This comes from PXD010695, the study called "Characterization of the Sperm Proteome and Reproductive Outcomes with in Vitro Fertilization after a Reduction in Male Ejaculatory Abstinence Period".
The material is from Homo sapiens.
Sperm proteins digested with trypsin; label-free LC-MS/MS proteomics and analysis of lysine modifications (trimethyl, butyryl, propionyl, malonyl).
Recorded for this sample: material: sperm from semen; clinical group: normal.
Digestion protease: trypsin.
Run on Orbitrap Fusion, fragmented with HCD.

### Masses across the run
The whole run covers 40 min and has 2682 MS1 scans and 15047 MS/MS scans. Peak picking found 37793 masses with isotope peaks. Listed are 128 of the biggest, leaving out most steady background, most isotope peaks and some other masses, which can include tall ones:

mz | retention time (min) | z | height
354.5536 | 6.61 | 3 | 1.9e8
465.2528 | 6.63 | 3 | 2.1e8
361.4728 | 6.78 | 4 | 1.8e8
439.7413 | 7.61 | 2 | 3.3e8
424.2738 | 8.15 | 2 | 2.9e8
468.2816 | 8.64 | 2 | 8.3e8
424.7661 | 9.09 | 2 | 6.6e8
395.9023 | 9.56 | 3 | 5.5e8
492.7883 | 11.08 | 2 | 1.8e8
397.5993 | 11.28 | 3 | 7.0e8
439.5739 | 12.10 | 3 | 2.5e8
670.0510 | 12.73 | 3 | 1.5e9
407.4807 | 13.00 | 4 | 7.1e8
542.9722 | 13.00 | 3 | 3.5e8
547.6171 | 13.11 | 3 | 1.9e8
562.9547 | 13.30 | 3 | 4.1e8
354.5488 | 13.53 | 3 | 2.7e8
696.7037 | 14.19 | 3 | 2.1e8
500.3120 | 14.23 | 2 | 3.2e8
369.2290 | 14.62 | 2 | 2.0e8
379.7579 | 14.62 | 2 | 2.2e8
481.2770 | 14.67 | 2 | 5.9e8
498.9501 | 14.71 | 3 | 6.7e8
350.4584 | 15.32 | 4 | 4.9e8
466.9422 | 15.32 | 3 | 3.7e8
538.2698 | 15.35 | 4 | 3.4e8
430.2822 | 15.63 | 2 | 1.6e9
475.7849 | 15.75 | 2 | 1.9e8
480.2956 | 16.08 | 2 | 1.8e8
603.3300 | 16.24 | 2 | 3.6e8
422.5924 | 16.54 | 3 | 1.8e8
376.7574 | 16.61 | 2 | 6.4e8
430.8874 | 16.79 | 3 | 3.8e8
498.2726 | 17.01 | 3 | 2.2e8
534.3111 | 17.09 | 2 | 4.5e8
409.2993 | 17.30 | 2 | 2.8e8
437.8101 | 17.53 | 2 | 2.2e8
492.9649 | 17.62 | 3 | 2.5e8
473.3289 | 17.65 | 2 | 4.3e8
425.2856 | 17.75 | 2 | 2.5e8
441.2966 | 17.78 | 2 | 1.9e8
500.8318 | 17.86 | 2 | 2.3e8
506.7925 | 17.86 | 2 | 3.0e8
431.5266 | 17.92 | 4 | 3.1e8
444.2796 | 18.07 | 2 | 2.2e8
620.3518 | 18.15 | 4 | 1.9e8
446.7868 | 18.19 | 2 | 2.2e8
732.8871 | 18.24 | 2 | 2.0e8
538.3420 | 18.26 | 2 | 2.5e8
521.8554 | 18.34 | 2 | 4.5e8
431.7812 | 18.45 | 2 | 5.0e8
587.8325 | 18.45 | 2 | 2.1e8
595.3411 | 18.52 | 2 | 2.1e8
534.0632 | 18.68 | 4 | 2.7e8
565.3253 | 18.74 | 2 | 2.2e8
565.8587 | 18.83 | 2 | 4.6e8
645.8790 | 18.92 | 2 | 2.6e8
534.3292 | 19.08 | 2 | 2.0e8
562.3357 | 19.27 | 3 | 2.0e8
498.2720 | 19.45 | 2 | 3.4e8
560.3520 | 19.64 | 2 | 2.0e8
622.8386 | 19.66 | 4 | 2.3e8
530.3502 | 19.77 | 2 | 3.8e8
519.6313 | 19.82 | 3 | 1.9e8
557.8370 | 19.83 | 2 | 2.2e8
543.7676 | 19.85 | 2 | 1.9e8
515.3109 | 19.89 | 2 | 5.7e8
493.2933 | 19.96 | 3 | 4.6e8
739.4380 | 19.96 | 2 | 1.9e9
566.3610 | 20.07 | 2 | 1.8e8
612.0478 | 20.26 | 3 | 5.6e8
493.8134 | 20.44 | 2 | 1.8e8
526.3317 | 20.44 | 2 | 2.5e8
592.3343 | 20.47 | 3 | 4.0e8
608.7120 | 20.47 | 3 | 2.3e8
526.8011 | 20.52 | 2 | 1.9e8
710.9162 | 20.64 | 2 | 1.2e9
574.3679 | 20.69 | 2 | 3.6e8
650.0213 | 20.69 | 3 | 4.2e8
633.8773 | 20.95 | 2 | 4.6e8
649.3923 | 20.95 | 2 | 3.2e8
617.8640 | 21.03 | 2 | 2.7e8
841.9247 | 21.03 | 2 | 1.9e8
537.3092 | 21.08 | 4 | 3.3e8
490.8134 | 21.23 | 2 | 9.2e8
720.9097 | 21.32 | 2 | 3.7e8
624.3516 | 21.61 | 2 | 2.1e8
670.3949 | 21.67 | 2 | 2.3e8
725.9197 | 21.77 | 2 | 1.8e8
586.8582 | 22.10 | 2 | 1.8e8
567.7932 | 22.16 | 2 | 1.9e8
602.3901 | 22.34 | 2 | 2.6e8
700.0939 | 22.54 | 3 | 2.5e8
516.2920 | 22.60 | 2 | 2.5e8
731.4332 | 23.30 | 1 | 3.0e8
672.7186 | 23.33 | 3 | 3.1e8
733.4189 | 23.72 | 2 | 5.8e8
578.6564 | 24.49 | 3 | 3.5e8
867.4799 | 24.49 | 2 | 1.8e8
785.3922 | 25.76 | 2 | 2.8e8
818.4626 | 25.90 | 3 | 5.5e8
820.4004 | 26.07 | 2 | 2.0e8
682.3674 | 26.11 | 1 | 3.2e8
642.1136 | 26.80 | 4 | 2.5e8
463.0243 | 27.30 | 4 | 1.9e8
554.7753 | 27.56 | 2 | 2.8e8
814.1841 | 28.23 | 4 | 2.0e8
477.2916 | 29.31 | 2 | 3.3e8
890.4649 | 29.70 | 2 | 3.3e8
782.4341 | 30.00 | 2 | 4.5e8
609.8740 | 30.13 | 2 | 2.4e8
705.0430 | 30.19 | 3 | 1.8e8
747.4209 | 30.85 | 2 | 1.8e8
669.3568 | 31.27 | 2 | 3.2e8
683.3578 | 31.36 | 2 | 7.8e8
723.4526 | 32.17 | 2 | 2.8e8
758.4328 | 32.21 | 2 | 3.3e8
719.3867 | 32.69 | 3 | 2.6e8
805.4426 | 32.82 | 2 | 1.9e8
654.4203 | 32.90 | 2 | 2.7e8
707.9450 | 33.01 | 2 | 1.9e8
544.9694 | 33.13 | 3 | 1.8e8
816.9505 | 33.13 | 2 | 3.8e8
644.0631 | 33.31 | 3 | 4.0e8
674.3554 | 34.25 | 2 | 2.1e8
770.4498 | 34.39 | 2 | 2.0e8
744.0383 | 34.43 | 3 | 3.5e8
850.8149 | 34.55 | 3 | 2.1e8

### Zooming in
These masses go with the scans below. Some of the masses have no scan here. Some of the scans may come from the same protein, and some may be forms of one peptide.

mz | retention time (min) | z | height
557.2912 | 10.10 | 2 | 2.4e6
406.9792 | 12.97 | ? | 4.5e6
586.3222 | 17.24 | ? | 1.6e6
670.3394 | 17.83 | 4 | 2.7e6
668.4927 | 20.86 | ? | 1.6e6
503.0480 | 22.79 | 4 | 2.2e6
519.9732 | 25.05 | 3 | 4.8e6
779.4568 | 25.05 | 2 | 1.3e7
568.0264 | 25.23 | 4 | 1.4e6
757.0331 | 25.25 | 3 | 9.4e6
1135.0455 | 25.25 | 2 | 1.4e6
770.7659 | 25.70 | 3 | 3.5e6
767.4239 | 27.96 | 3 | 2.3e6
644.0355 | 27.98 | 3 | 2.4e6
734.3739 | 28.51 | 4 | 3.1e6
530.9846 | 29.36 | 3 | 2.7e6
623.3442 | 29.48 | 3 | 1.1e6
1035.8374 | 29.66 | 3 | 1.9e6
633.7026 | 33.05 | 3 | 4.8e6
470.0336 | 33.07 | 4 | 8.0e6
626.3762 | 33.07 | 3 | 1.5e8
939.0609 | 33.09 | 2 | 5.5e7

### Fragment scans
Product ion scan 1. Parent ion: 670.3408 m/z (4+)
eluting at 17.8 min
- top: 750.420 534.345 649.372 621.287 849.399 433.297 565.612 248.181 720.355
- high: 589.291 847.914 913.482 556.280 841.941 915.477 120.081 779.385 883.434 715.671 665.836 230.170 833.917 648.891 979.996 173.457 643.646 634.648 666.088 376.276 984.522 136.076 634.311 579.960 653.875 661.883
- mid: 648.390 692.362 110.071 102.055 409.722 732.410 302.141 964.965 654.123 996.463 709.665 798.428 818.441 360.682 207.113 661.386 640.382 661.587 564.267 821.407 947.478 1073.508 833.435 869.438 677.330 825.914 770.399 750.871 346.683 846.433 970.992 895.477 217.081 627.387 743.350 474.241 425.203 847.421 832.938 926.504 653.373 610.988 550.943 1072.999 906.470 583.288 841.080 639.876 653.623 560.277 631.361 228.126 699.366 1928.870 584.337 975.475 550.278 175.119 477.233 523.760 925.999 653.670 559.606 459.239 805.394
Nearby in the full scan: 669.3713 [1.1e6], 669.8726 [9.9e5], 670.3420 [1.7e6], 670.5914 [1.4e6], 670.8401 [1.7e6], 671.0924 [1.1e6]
Best match: TK(+229.16)SC(+57.02)SGVEFSTSGHAYTDTGK(+229.16)
Assignment confidence: moderate, 80%
Assigned peaks: [(376.276, "y_1"), (433.297, "y_2"), (534.345, "y_3"), (649.372, "y_4"), (750.420, "y_5"), (913.482, "y_6"), (984.522, "y_7"), (750.871, "b_12++"), (779.385, "b_13++"), (847.914, "b_14++"), (565.612, "b_14+++"), (883.434, "b_15++"), (589.291, "b_15+++"), (964.965, "b_16++"), (643.646, "b_16+++"), (677.330, "b_17+++"), (1072.999, "b_18++"), (715.671, "b_18+++"), (631.361, "y_4-H2O"), (732.410, "y_5-H2O"), (895.477, "y_6-H2O"), (665.836, "p-H2O++++"), (666.088, "p-NH3++++"), (692.362, "K(+229.16)SC(+57.02)S internal"), (102.055, "Imm-E"), (110.071, "Imm-H"), (120.081, "Imm-F"), (136.076, "Imm-Y"), (230.170, "tag ion"), (1073.508, "b_18++ isotope")]

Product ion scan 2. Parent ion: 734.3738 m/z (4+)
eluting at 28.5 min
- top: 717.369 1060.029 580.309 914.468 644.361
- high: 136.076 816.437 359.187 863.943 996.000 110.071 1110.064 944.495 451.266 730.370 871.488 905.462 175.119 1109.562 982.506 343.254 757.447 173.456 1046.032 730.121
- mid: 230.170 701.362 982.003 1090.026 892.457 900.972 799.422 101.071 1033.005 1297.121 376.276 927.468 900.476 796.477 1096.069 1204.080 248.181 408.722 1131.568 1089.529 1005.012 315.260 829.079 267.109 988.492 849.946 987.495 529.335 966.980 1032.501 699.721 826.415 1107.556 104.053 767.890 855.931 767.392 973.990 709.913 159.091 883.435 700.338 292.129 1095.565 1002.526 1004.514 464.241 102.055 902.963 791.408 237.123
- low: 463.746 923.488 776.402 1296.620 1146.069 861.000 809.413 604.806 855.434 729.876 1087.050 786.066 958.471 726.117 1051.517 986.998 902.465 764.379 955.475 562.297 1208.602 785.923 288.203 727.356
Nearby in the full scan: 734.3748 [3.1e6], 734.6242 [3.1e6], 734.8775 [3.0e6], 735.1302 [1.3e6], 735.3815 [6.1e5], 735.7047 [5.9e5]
Best match: (+229.16)-IWDLNMENRPVETYQVHEYLR
Assignment confidence: very high, 99%
Assigned peaks: [(175.119, "y_1"), (288.203, "y_2"), (451.266, "y_3"), (580.309, "y_4"), (717.369, "y_5"), (359.187, "y_5++"), (816.437, "y_6"), (408.722, "y_6++"), (944.495, "y_7"), (1107.556, "y_8"), (1208.602, "y_9"), (604.806, "y_9++"), (767.392, "y_12++"), (902.465, "y_14++"), (966.980, "y_15++"), (1032.501, "y_16++"), (1089.529, "y_17++"), (1146.069, "y_18++"), (764.379, "y_18+++"), (1296.620, "y_20++"), (343.254, "b_1"), (529.335, "b_2"), (644.361, "b_3"), (757.447, "b_4"), (871.488, "b_5"), (1002.526, "b_6"), (1131.568, "b_7"), (701.362, "b_9++"), (799.422, "b_11++"), (863.943, "b_12++"), (914.468, "b_13++"), (996.000, "b_14++"), (1060.029, "b_15++"), (1109.562, "b_16++"), (562.297, "y_4-H2O"), (700.338, "y_5-NH3"), (927.468, "y_7-NH3"), (463.746, "y_7-H2O++"), (464.241, "y_7-NH3++"), (958.471, "y_15-NH3++"), (855.434, "b_12-NH3++"), (905.462, "b_13-H2O++"), (986.998, "b_14-H2O++"), (1051.517, "b_15-NH3++"), (315.260, "a_1"), (729.876, "p-H2O++++"), (730.121, "p-NH3++++"), (267.109, "HE internal"), (292.129, "YQ internal"), (101.071, "Imm-Q"), (102.055, "Imm-E"), (104.053, "Imm-M"), (110.071, "Imm-H"), (136.076, "Imm-Y"), (159.091, "Imm-W"), (230.170, "tag ion"), (730.370, "p-NH3++++ isotope"), (767.890, "y_12++ isotope"), (855.931, "b_12-NH3++ isotope"), (902.963, "y_14++ isotope"), (987.495, "b_14-H2O++ isotope"), (1033.005, "y_16++ isotope"), (1090.026, "y_17++ isotope"), (1110.064, "b_16++ isotope"), (1297.121, "y_20++ isotope")]

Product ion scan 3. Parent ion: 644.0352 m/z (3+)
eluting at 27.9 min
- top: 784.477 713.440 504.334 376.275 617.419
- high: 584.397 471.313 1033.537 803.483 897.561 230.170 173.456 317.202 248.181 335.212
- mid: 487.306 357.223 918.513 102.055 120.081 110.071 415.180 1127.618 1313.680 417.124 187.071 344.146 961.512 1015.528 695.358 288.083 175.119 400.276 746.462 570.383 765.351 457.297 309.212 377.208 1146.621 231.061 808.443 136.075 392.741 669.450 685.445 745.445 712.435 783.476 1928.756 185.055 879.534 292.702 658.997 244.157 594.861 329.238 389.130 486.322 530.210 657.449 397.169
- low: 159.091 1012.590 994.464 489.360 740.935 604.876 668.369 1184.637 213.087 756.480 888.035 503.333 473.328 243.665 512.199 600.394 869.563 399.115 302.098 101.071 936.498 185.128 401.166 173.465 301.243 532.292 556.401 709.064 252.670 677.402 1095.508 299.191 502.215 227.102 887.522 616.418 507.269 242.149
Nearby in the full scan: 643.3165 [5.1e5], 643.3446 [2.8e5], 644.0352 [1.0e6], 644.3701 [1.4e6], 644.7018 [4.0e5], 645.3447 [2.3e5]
Best match: (+229.16)-VAAIEALN(+0.98)DGELQK(+229.16)
Assignment confidence: very high, 99%
Assigned peaks: [(376.275, "y_1"), (504.334, "y_2"), (252.670, "y_2++"), (617.419, "y_3"), (309.212, "y_3++"), (746.462, "y_4"), (803.483, "y_5"), (918.513, "y_6"), (1033.537, "y_7"), (1146.621, "y_8"), (329.238, "b_1"), (400.276, "b_2"), (471.313, "b_3"), (584.397, "b_4"), (713.440, "b_5"), (784.477, "b_6"), (897.561, "b_7"), (1012.590, "b_8"), (1127.618, "b_9"), (1184.637, "b_10"), (1313.680, "b_11"), (486.322, "y_2-H2O"), (487.306, "y_2-NH3"), (244.157, "y_2-NH3++"), (600.394, "y_3-NH3"), (1015.528, "y_7-H2O"), (301.243, "a_1"), (556.401, "a_4"), (685.445, "a_5"), (756.480, "a_6"), (869.563, "a_7"), (185.128, "AI internal"), (187.071, "GE internal"), (231.061, "N(+0.98)D internal"), (242.149, "LQ internal"), (288.083, "N(+0.98)DG internal"), (302.098, "DGE internal"), (344.146, "LN(+0.98)D internal"), (401.166, "LN(+0.98)DG internal"), (415.180, "ALN(+0.98)D internal"), (417.124, "N(+0.98)DGE internal"), (101.071, "Imm-Q"), (102.055, "Imm-E"), (230.170, "tag ion")]

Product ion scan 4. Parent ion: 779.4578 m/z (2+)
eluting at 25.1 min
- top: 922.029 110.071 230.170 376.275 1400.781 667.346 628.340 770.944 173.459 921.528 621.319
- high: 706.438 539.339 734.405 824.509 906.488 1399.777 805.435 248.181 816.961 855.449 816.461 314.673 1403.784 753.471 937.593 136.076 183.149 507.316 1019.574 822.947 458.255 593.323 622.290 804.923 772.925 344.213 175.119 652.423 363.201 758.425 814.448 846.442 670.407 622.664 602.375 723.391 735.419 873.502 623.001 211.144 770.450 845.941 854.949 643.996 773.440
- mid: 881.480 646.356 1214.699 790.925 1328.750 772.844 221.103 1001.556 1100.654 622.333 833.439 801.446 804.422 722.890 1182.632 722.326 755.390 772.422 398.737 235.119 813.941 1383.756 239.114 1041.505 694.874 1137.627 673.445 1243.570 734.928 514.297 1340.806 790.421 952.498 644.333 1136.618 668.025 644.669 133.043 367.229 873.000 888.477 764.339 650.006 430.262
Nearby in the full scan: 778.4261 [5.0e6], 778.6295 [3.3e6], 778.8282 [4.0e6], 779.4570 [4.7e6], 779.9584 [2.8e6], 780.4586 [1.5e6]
Best match: (+229.16)-NNYIATIYK(+229.16)
Assignment confidence: very high, 99%
Assigned peaks: [(376.275, "y_1"), (539.339, "y_2"), (652.423, "y_3"), (753.471, "y_4"), (824.509, "y_5"), (937.593, "y_6"), (1100.654, "y_7"), (1214.699, "y_8"), (344.213, "b_1"), (458.255, "b_2"), (621.319, "b_3"), (734.405, "b_4"), (805.435, "b_5"), (906.488, "b_6"), (1019.574, "b_7"), (1182.632, "b_8"), (888.477, "b_6-H2O"), (1001.556, "b_7-H2O"), (430.262, "a_2"), (593.323, "a_3"), (770.450, "p-H2O++"), (770.944, "p-NH3++"), (136.076, "Imm-Y"), (230.170, "tag ion")]

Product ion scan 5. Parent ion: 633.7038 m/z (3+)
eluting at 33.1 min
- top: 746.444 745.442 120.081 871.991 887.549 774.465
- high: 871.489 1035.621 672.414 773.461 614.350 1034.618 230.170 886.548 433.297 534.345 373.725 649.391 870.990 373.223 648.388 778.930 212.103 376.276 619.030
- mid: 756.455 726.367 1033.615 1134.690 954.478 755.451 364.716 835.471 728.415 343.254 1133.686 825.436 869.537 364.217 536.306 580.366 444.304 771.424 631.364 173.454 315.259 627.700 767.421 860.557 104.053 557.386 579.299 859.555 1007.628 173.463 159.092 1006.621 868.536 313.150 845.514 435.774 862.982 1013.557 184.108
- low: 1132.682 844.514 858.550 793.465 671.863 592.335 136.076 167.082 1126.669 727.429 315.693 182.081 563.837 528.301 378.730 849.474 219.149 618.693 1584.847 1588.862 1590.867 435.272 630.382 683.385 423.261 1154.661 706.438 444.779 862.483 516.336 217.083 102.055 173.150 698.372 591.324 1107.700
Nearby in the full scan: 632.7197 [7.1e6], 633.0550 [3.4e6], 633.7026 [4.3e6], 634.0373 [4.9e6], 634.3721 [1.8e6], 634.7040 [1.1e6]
Best match: no peptide assigned

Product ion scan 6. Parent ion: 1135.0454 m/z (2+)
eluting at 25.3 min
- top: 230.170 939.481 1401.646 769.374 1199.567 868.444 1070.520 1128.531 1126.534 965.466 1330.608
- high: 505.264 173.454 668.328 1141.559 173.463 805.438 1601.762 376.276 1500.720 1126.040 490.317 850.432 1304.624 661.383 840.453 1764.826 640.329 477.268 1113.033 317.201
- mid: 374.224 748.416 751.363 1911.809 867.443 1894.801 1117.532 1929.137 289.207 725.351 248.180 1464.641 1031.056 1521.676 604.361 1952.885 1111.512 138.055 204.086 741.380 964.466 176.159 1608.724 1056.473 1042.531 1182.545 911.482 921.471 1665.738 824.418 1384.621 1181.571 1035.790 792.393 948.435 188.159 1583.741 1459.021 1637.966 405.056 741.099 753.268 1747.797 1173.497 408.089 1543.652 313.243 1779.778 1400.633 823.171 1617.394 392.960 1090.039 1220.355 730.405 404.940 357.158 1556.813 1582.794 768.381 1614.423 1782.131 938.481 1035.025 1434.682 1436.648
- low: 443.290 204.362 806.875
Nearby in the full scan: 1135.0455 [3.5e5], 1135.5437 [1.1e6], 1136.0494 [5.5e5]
Best match: (+229.16)-SGMYTVAMAYC(+57.02)GSGNNK(+229.16)
Assignment confidence: very high, 99%
Assigned peaks: [(376.276, "y_1"), (490.317, "y_2"), (604.361, "y_3"), (661.383, "y_4"), (748.416, "y_5"), (805.438, "y_6"), (965.466, "y_7"), (1128.531, "y_8"), (1199.567, "y_9"), (1330.608, "y_10"), (1401.646, "y_11"), (1500.720, "y_12"), (1601.762, "y_13"), (1764.826, "y_14"), (948.435, "y_15++"), (1952.885, "y_16"), (317.201, "b_1"), (374.224, "b_2"), (505.264, "b_3"), (668.328, "b_4"), (769.374, "b_5"), (868.444, "b_6"), (939.481, "b_7"), (1070.520, "b_8"), (1141.559, "b_9"), (1304.624, "b_10"), (1464.641, "b_11"), (1521.676, "b_12"), (1665.738, "b_14"), (1779.778, "b_15"), (730.405, "y_5-H2O"), (1111.512, "y_8-NH3"), (1182.545, "y_9-NH3"), (1384.621, "y_11-NH3"), (1583.741, "y_13-H2O"), (1747.797, "y_14-NH3"), (751.363, "b_5-H2O"), (850.432, "b_6-H2O"), (921.471, "b_7-H2O"), (289.207, "a_1"), (477.268, "a_3"), (640.329, "a_4"), (741.380, "a_5"), (840.453, "a_6"), (911.482, "a_7"), (1042.531, "a_8"), (1436.648, "a_11"), (1126.040, "p-H2O++"), (1126.534, "p-NH3++"), (230.170, "tag ion")]

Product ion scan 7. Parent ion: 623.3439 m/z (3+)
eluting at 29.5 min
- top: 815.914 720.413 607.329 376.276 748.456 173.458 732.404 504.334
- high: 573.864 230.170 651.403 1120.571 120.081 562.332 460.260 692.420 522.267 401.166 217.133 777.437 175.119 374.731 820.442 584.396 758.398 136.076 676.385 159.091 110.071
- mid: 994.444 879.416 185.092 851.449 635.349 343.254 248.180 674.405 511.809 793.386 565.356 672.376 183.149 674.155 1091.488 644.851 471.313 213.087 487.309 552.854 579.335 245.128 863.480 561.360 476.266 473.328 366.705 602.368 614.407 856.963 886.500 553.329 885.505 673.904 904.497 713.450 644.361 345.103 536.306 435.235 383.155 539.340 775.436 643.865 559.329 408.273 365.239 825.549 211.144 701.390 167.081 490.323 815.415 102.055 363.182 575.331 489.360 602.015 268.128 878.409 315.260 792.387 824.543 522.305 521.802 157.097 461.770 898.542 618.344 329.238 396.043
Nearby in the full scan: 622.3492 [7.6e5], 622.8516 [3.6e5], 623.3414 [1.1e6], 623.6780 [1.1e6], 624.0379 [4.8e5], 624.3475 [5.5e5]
Best match: (+229.16)-TEFIPSTDPFQK(+229.16)
Assignment confidence: very high, 99%
Assigned peaks: [(376.276, "y_1"), (504.334, "y_2"), (651.403, "y_3"), (748.456, "y_4"), (374.731, "y_4++"), (863.480, "y_5"), (460.260, "b_2"), (607.329, "b_3"), (720.413, "b_4"), (904.497, "b_6"), (1120.571, "b_8"), (487.309, "y_2-NH3"), (579.335, "a_3"), (692.420, "a_4"), (401.166, "PSTD internal"), (102.055, "Imm-E"), (120.081, "Imm-F"), (230.170, "tag ion")]

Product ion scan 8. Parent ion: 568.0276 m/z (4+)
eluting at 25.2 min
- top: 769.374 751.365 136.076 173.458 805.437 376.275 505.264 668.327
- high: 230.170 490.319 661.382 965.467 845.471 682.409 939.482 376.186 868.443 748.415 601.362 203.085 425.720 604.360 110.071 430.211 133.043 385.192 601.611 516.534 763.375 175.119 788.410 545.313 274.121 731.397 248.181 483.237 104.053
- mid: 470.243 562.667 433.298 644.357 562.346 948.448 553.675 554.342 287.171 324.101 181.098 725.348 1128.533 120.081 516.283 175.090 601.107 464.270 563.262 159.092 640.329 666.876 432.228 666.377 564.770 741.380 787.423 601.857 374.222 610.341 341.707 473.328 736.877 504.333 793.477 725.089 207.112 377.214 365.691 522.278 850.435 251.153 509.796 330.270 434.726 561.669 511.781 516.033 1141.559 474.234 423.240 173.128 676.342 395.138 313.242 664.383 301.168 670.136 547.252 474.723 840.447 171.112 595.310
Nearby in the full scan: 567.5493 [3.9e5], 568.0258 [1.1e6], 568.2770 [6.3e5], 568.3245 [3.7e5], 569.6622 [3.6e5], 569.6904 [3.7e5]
Same neutral mass as scan 6, in a different charge state and at about the same time. The peaks in common include scan 6's y_1, y_2, y_3, y_4, y_5, y_6, y_7 and y_8.
Best match: (+229.16)-SGMYTVAMAYC(+57.02)GSGNNK(+229.16)
Assignment confidence: very high, 99%
Assigned peaks: [(376.275, "y_1"), (490.319, "y_2"), (604.360, "y_3"), (661.382, "y_4"), (748.415, "y_5"), (805.437, "y_6"), (965.467, "y_7"), (483.237, "y_7++"), (1128.533, "y_8"), (564.770, "y_8++"), (374.222, "b_2"), (505.264, "b_3"), (668.327, "b_4"), (769.374, "b_5"), (868.443, "b_6"), (939.482, "b_7"), (1141.559, "b_9"), (644.357, "y_4-NH3"), (787.423, "y_6-H2O"), (788.410, "y_6-NH3"), (474.234, "y_7-H2O++"), (474.723, "y_7-NH3++"), (751.365, "b_5-H2O"), (850.435, "b_6-H2O"), (640.329, "a_4"), (741.380, "a_5"), (840.447, "a_6"), (171.112, "VA internal"), (175.090, "AM-CO internal"), (203.085, "AM internal"), (274.121, "AMA internal"), (324.101, "YC(+57.02) internal"), (395.138, "AYC(+57.02) internal"), (104.053, "Imm-M"), (133.043, "Imm-C(cam)"), (136.076, "Imm-Y"), (230.170, "tag ion")]

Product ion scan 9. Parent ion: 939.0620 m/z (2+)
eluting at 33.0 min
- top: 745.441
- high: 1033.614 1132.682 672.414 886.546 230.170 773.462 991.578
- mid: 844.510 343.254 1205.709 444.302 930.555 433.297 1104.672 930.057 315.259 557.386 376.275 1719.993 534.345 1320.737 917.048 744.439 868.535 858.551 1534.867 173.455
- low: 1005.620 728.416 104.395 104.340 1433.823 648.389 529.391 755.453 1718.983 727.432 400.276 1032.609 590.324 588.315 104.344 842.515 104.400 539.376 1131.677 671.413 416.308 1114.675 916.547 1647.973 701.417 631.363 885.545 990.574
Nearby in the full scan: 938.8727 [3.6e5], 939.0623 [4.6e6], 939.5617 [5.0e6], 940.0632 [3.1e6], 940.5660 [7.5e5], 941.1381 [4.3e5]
Best match: (+229.16)-LTLDTIFVPNTGK(+229.16)
Assignment confidence: very high, 99%
Assigned peaks: [(376.275, "y_1"), (433.297, "y_2"), (534.345, "y_3"), (648.389, "y_4"), (745.441, "y_5"), (844.510, "y_6"), (991.578, "y_7"), (1104.672, "y_8"), (1205.709, "y_9"), (1320.737, "y_10"), (1433.823, "y_11"), (1534.867, "y_12"), (343.254, "b_1"), (444.302, "b_2"), (557.386, "b_3"), (672.414, "b_4"), (773.462, "b_5"), (886.546, "b_6"), (1033.614, "b_7"), (1132.682, "b_8"), (631.363, "y_4-NH3"), (727.432, "y_5-H2O"), (728.416, "y_5-NH3"), (539.376, "b_3-H2O"), (755.453, "b_5-H2O"), (868.535, "b_6-H2O"), (1114.675, "b_8-H2O"), (315.259, "a_1"), (416.308, "a_2"), (529.391, "a_3"), (858.551, "a_6"), (1005.620, "a_7"), (930.057, "p-H2O++"), (930.555, "p-NH3++"), (230.170, "tag ion")]

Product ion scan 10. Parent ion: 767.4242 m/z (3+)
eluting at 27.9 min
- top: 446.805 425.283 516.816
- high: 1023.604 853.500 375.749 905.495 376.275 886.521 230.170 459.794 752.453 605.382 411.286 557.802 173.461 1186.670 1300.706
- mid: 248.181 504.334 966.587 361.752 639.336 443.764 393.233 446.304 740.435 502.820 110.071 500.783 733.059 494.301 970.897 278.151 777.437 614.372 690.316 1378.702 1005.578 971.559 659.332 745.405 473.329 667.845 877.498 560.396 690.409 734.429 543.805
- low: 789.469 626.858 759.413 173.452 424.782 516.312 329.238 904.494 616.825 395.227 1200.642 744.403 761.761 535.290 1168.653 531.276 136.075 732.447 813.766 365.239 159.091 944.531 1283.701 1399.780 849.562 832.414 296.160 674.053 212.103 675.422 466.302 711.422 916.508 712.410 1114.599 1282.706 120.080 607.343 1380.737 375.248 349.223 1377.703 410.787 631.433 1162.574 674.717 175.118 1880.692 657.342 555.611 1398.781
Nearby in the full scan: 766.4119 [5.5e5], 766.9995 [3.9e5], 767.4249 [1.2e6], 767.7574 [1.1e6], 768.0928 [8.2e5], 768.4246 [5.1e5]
Best match: (+229.16)-YK(+229.16)VC(+47.98)NYGLTFTQK(+229.16)
Assignment confidence: high, 90%
Assigned peaks: [(376.275, "y_1"), (504.334, "y_2"), (605.382, "y_3"), (752.453, "y_4"), (853.500, "y_5"), (966.587, "y_6"), (1023.604, "y_7"), (1186.670, "y_8"), (1300.706, "y_9"), (393.233, "b_1"), (375.749, "b_2++"), (849.562, "b_3"), (425.283, "b_3++"), (500.783, "b_4++"), (1114.599, "b_5"), (557.802, "b_5++"), (639.336, "b_6++"), (667.845, "b_7++"), (1168.653, "y_8-H2O"), (1282.706, "y_9-H2O"), (659.332, "b_7-NH3++"), (365.239, "a_1"), (120.080, "Imm-F"), (136.075, "Imm-Y"), (230.170, "tag ion"), (1283.701, "y_9-H2O isotope")]

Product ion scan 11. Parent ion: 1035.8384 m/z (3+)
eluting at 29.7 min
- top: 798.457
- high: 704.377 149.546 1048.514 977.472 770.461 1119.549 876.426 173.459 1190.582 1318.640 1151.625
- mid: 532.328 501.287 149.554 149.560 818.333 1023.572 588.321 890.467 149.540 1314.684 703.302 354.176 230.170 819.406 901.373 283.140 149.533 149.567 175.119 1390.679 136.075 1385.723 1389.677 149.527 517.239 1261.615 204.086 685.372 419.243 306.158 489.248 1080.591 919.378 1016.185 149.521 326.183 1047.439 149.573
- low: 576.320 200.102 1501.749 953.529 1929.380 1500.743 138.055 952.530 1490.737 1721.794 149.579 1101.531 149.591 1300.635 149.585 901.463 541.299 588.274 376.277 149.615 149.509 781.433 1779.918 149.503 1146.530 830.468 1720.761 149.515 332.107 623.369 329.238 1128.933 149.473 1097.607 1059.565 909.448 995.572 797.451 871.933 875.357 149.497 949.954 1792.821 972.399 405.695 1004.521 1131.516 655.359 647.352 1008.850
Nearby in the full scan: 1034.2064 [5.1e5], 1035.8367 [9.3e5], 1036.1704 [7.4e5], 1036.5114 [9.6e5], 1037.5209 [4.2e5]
Best match: (+229.16)-VGDSPIPGAGAYADDTAGAAAATGN(+0.98)GDILMR
Assignment confidence: very high, 99%
Assigned peaks: [(175.119, "y_1"), (306.158, "y_2"), (419.243, "y_3"), (532.328, "y_4"), (647.352, "y_5"), (704.377, "y_6"), (819.406, "y_7"), (876.426, "y_8"), (977.472, "y_9"), (1048.514, "y_10"), (1119.549, "y_11"), (1190.582, "y_12"), (1261.615, "y_13"), (1318.640, "y_14"), (1389.677, "y_15"), (1490.737, "y_16"), (1720.761, "y_18"), (329.238, "b_1"), (501.287, "b_3"), (588.321, "b_4"), (685.372, "b_5"), (798.457, "b_6"), (952.530, "b_8"), (1023.572, "b_9"), (1080.591, "b_10"), (1151.625, "b_11"), (1314.684, "b_12"), (1385.723, "b_13"), (1500.743, "b_14"), (1101.531, "y_11-H2O"), (1300.635, "y_14-H2O"), (770.461, "a_6"), (995.572, "a_9"), (200.102, "AGA internal"), (283.140, "PGAG internal"), (332.107, "DDT internal"), (354.176, "PGAGA internal"), (517.239, "PGAGAY internal"), (136.075, "Imm-Y"), (230.170, "tag ion"), (953.529, "b_8 isotope"), (1390.679, "y_15 isotope"), (1501.749, "b_14 isotope")]

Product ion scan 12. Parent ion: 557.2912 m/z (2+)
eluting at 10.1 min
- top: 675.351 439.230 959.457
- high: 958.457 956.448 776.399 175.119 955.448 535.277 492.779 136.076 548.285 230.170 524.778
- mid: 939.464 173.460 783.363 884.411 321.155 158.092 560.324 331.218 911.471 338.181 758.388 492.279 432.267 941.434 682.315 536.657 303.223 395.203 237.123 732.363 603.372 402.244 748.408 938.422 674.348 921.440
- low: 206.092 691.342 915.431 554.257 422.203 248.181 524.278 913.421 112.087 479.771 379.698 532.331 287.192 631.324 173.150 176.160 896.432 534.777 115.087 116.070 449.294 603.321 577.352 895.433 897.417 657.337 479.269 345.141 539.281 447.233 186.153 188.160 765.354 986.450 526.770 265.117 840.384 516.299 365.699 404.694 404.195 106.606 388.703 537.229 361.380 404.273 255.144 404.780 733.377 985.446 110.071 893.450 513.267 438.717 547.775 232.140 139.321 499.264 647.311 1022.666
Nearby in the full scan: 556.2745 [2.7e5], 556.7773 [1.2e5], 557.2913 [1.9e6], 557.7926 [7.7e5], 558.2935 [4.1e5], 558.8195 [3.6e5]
Best match: (+229.16)-TTQDTYR
Assignment confidence: very high, 99%
Assigned peaks: [(175.119, "y_1"), (338.181, "y_2"), (439.230, "y_3"), (554.257, "y_4"), (682.315, "y_5"), (783.363, "y_6"), (331.218, "b_1"), (432.267, "b_2"), (560.324, "b_3"), (675.351, "b_4"), (776.399, "b_5"), (939.464, "b_6"), (158.092, "y_1-NH3"), (321.155, "y_2-NH3"), (422.203, "y_3-NH3"), (537.229, "y_4-NH3"), (765.354, "y_6-H2O"), (657.337, "b_4-H2O"), (758.388, "b_5-H2O"), (303.223, "a_1"), (404.273, "a_2"), (532.331, "a_3"), (748.408, "a_5"), (911.471, "a_6"), (548.285, "p-H2O++"), (237.123, "TY-CO internal"), (265.117, "TY internal"), (345.141, "TQD internal"), (112.087, "Imm-R-NH3"), (136.076, "Imm-Y"), (230.170, "tag ion")]

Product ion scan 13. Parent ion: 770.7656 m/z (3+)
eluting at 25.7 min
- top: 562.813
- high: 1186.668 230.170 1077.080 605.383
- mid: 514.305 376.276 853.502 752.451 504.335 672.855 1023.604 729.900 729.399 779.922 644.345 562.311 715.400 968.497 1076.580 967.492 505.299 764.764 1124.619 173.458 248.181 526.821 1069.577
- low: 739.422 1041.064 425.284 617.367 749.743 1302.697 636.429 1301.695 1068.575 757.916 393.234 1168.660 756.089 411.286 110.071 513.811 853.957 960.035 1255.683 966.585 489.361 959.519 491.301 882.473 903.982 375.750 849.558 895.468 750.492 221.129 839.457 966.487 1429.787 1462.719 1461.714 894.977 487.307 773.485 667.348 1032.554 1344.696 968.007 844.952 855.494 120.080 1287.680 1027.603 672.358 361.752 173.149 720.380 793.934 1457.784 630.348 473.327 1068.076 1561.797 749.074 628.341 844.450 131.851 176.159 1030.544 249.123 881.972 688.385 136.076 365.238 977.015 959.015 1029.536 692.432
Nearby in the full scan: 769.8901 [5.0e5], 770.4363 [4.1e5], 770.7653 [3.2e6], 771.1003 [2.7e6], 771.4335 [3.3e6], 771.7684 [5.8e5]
Relative to scan 10, the neutral mass is about 10.02 Da heavier. The peaks in common include scan 10's y_1, y_2, y_3, y_4, y_5, y_6, y_7 and y_8. Moved by the same mass, divided by the ion's charge: scan 10's b_5 to 1124.619, b_5++ to 562.813, b_6++ to 644.345, b_7++ to 672.855.
Best match: (+229.16)-YK(+229.16)VC(+57.02)N(+0.98)YGLTFTQK(+229.16)
Assignment confidence: very high, 99%
Assigned peaks: [(376.276, "y_1"), (504.335, "y_2"), (605.383, "y_3"), (752.451, "y_4"), (853.502, "y_5"), (966.585, "y_6"), (1023.604, "y_7"), (1186.668, "y_8"), (1301.695, "y_9"), (1461.714, "y_10"), (393.234, "b_1"), (750.492, "b_2"), (375.750, "b_2++"), (849.558, "b_3"), (425.284, "b_3++"), (505.299, "b_4++"), (1124.619, "b_5"), (562.813, "b_5++"), (1287.680, "b_6"), (644.345, "b_6++"), (1344.696, "b_7"), (672.855, "b_7++"), (1457.784, "b_8"), (729.399, "b_8++"), (779.922, "b_9++"), (903.982, "b_11++"), (968.007, "b_12++"), (487.307, "y_2-NH3"), (1168.660, "y_8-H2O"), (844.450, "b_10-H2O++"), (894.977, "b_11-H2O++"), (895.468, "b_11-NH3++"), (365.238, "a_1"), (1429.787, "a_8"), (764.764, "p-H2O+++"), (221.129, "TF-CO internal"), (249.123, "TF internal"), (617.367, "K(+229.16)VC(+57.02) internal"), (120.080, "Imm-F"), (136.076, "Imm-Y"), (230.170, "tag ion"), (729.900, "b_8++ isotope"), (844.952, "b_10-H2O++ isotope"), (1302.697, "y_9 isotope"), (1462.719, "y_10 isotope")]

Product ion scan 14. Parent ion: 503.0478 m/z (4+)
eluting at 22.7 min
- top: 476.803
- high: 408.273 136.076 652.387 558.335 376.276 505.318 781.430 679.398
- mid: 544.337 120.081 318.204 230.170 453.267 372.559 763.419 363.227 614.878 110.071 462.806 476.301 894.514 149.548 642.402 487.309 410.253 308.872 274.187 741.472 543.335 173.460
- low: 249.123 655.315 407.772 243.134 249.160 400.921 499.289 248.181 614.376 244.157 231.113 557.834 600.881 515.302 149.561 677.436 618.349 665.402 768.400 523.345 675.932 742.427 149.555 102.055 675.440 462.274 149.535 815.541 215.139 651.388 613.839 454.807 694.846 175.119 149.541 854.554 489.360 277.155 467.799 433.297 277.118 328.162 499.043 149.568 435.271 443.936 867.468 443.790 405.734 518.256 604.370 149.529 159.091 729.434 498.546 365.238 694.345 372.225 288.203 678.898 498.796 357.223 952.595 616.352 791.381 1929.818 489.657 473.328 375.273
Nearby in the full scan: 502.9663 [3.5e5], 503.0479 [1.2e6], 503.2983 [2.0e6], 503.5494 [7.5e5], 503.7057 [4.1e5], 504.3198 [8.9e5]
Best match: (+229.16)-LK(+229.16)DHYLEFEK(+229.16)
Assignment confidence: very high, 99%
Assigned peaks: [(376.276, "y_1"), (505.318, "y_2"), (652.387, "y_3"), (781.430, "y_4"), (894.514, "y_5"), (815.541, "b_3"), (408.273, "b_3++"), (952.595, "b_4"), (476.803, "b_4++"), (318.204, "b_4+++"), (558.335, "b_5++"), (372.559, "b_5+++"), (614.878, "b_6++"), (410.253, "b_6+++"), (679.398, "b_7++"), (453.267, "b_7+++"), (487.309, "y_2-H2O"), (244.157, "y_2-H2O++"), (763.419, "y_4-H2O"), (467.799, "b_4-H2O++"), (498.546, "p-H2O++++"), (498.796, "p-NH3++++"), (215.139, "LE-CO internal"), (243.134, "LE internal"), (249.123, "EF-CO internal"), (249.160, "YL-CO internal"), (277.118, "EF internal"), (277.155, "YL internal"), (102.055, "Imm-E"), (110.071, "Imm-H"), (120.081, "Imm-F"), (136.076, "Imm-Y"), (230.170, "tag ion"), (499.043, "p-NH3++++ isotope"), (499.289, "p-NH3++++ 2nd isotope")]

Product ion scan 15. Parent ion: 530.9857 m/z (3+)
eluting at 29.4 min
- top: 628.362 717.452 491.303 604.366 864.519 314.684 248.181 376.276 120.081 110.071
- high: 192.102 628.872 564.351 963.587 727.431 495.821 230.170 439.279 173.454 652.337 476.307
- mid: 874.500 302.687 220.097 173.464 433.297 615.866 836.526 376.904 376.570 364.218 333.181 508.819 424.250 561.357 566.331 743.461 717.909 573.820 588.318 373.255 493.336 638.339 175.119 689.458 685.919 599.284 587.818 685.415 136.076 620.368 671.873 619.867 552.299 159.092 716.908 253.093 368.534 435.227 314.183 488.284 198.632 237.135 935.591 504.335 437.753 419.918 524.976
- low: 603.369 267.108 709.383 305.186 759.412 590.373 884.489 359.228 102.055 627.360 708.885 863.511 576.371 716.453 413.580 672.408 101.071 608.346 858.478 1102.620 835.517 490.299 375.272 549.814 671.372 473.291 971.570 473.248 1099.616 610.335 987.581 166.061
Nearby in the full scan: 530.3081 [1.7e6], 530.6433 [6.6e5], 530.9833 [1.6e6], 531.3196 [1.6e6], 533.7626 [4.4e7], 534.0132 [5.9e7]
Best match: (+229.16)-FVQLFVHDK(+229.16)
Assignment confidence: very high, 99%
Assigned peaks: [(376.276, "y_1"), (491.303, "y_2"), (628.362, "y_3"), (314.684, "y_3++"), (727.431, "y_4"), (364.218, "y_4++"), (874.500, "y_5"), (437.753, "y_5++"), (987.581, "y_6"), (476.307, "b_2"), (604.366, "b_3"), (717.452, "b_4"), (864.519, "b_5"), (963.587, "b_6"), (608.346, "b_8++"), (473.291, "y_2-H2O"), (549.814, "y_7-NH3++"), (576.371, "a_3"), (689.458, "a_4"), (836.526, "a_5"), (935.591, "a_6"), (237.135, "VH internal"), (253.093, "HD internal"), (488.284, "VQLF internal"), (101.071, "Imm-Q"), (110.071, "Imm-H"), (120.081, "Imm-F"), (230.170, "tag ion")]

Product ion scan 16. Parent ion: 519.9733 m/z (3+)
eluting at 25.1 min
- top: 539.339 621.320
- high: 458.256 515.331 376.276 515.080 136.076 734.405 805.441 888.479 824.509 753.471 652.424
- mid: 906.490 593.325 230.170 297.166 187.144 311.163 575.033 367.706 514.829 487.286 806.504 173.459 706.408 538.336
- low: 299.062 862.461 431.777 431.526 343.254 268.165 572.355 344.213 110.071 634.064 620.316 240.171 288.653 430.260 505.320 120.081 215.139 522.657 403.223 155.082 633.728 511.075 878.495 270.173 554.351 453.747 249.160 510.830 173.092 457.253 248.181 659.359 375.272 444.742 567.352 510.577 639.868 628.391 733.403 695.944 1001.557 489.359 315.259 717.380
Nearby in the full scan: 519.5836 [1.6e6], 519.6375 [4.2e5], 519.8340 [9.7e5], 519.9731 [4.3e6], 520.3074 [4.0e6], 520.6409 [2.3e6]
Same neutral mass as scan 4, in a different charge state and at about the same time. The peaks in common include that scan's b_4, b_5, b_6, y_1, y_2, y_3, y_4 and y_5.
Best match: (+229.16)-NNYIATIYK(+229.16)
Assignment confidence: very high, 99%
Assigned peaks: [(376.276, "y_1"), (539.339, "y_2"), (270.173, "y_2++"), (652.424, "y_3"), (753.471, "y_4"), (824.509, "y_5"), (344.213, "b_1"), (458.256, "b_2"), (621.320, "b_3"), (734.405, "b_4"), (805.441, "b_5"), (906.490, "b_6"), (806.504, "y_5-H2O"), (717.380, "b_4-NH3"), (888.479, "b_6-H2O"), (1001.557, "b_7-H2O"), (430.260, "a_2"), (593.325, "a_3"), (706.408, "a_4"), (878.495, "a_6"), (155.082, "AT-H2O internal"), (173.092, "AT internal"), (187.144, "TI-CO internal"), (215.139, "TI internal"), (136.076, "Imm-Y"), (230.170, "tag ion")]

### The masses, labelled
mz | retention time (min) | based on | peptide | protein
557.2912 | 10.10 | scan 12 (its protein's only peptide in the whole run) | (+229.16)-TTQDTYR | CFAP276 (rests on one peptide)
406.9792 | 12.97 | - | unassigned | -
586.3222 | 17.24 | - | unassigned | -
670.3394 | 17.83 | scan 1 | TK(+229.16)SC(+57.02)SGVEFSTSGHAYTDTGK(+229.16) (uncertain) | VDAC3, if the peptide is right
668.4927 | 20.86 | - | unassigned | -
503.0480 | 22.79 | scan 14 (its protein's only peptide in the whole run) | (+229.16)-LK(+229.16)DHYLEFEK(+229.16) | PSD3 (rests on one peptide)
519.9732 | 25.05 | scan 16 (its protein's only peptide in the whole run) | (+229.16)-NNYIATIYK(+229.16) | PLPP1 (rests on one peptide)
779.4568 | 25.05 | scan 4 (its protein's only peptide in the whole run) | (+229.16)-NNYIATIYK(+229.16) | PLPP1 (rests on one peptide)
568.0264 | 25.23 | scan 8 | (+229.16)-SGMYTVAMAYC(+57.02)GSGNNK(+229.16) | PSMD1
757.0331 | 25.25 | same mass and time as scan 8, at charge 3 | (+229.16)-SGMYTVAMAYC(+57.02)GSGNNK(+229.16) | PSMD1
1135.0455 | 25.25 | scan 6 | (+229.16)-SGMYTVAMAYC(+57.02)GSGNNK(+229.16) | PSMD1
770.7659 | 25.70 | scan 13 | (+229.16)-YK(+229.16)VC(+57.02)N(+0.98)YGLTFTQK(+229.16) | VDAC3
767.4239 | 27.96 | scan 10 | (+229.16)-YK(+229.16)VC(+47.98)NYGLTFTQK(+229.16) | VDAC3
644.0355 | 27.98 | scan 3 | (+229.16)-VAAIEALN(+0.98)DGELQK(+229.16) | ST13 (or a close relative)
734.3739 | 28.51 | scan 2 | (+229.16)-IWDLNMENRPVETYQVHEYLR | PPP2R2A
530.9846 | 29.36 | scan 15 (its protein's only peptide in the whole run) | (+229.16)-FVQLFVHDK(+229.16) | GARIN5A (rests on one peptide)
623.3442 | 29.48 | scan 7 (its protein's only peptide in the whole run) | (+229.16)-TEFIPSTDPFQK(+229.16) | CCDC134 (rests on one peptide)
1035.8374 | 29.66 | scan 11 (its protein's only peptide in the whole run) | (+229.16)-VGDSPIPGAGAYADDTAGAAAATGN(+0.98)GDILMR | AGA (rests on one peptide)
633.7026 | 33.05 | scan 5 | unassigned | -
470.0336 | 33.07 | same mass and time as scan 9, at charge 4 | (+229.16)-LTLDTIFVPNTGK(+229.16) | VDAC3
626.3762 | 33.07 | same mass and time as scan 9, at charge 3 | (+229.16)-LTLDTIFVPNTGK(+229.16) | VDAC3
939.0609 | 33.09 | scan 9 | (+229.16)-LTLDTIFVPNTGK(+229.16) | VDAC3

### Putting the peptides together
- Scans 9, 10 and 13: 2 peptides of Non-selective voltage-gated ion channel VDAC3 (VDAC3, Q9Y277). These scans cover residues 62-74 and 97-109 of its 283 residues. Scan 1 may belong here too.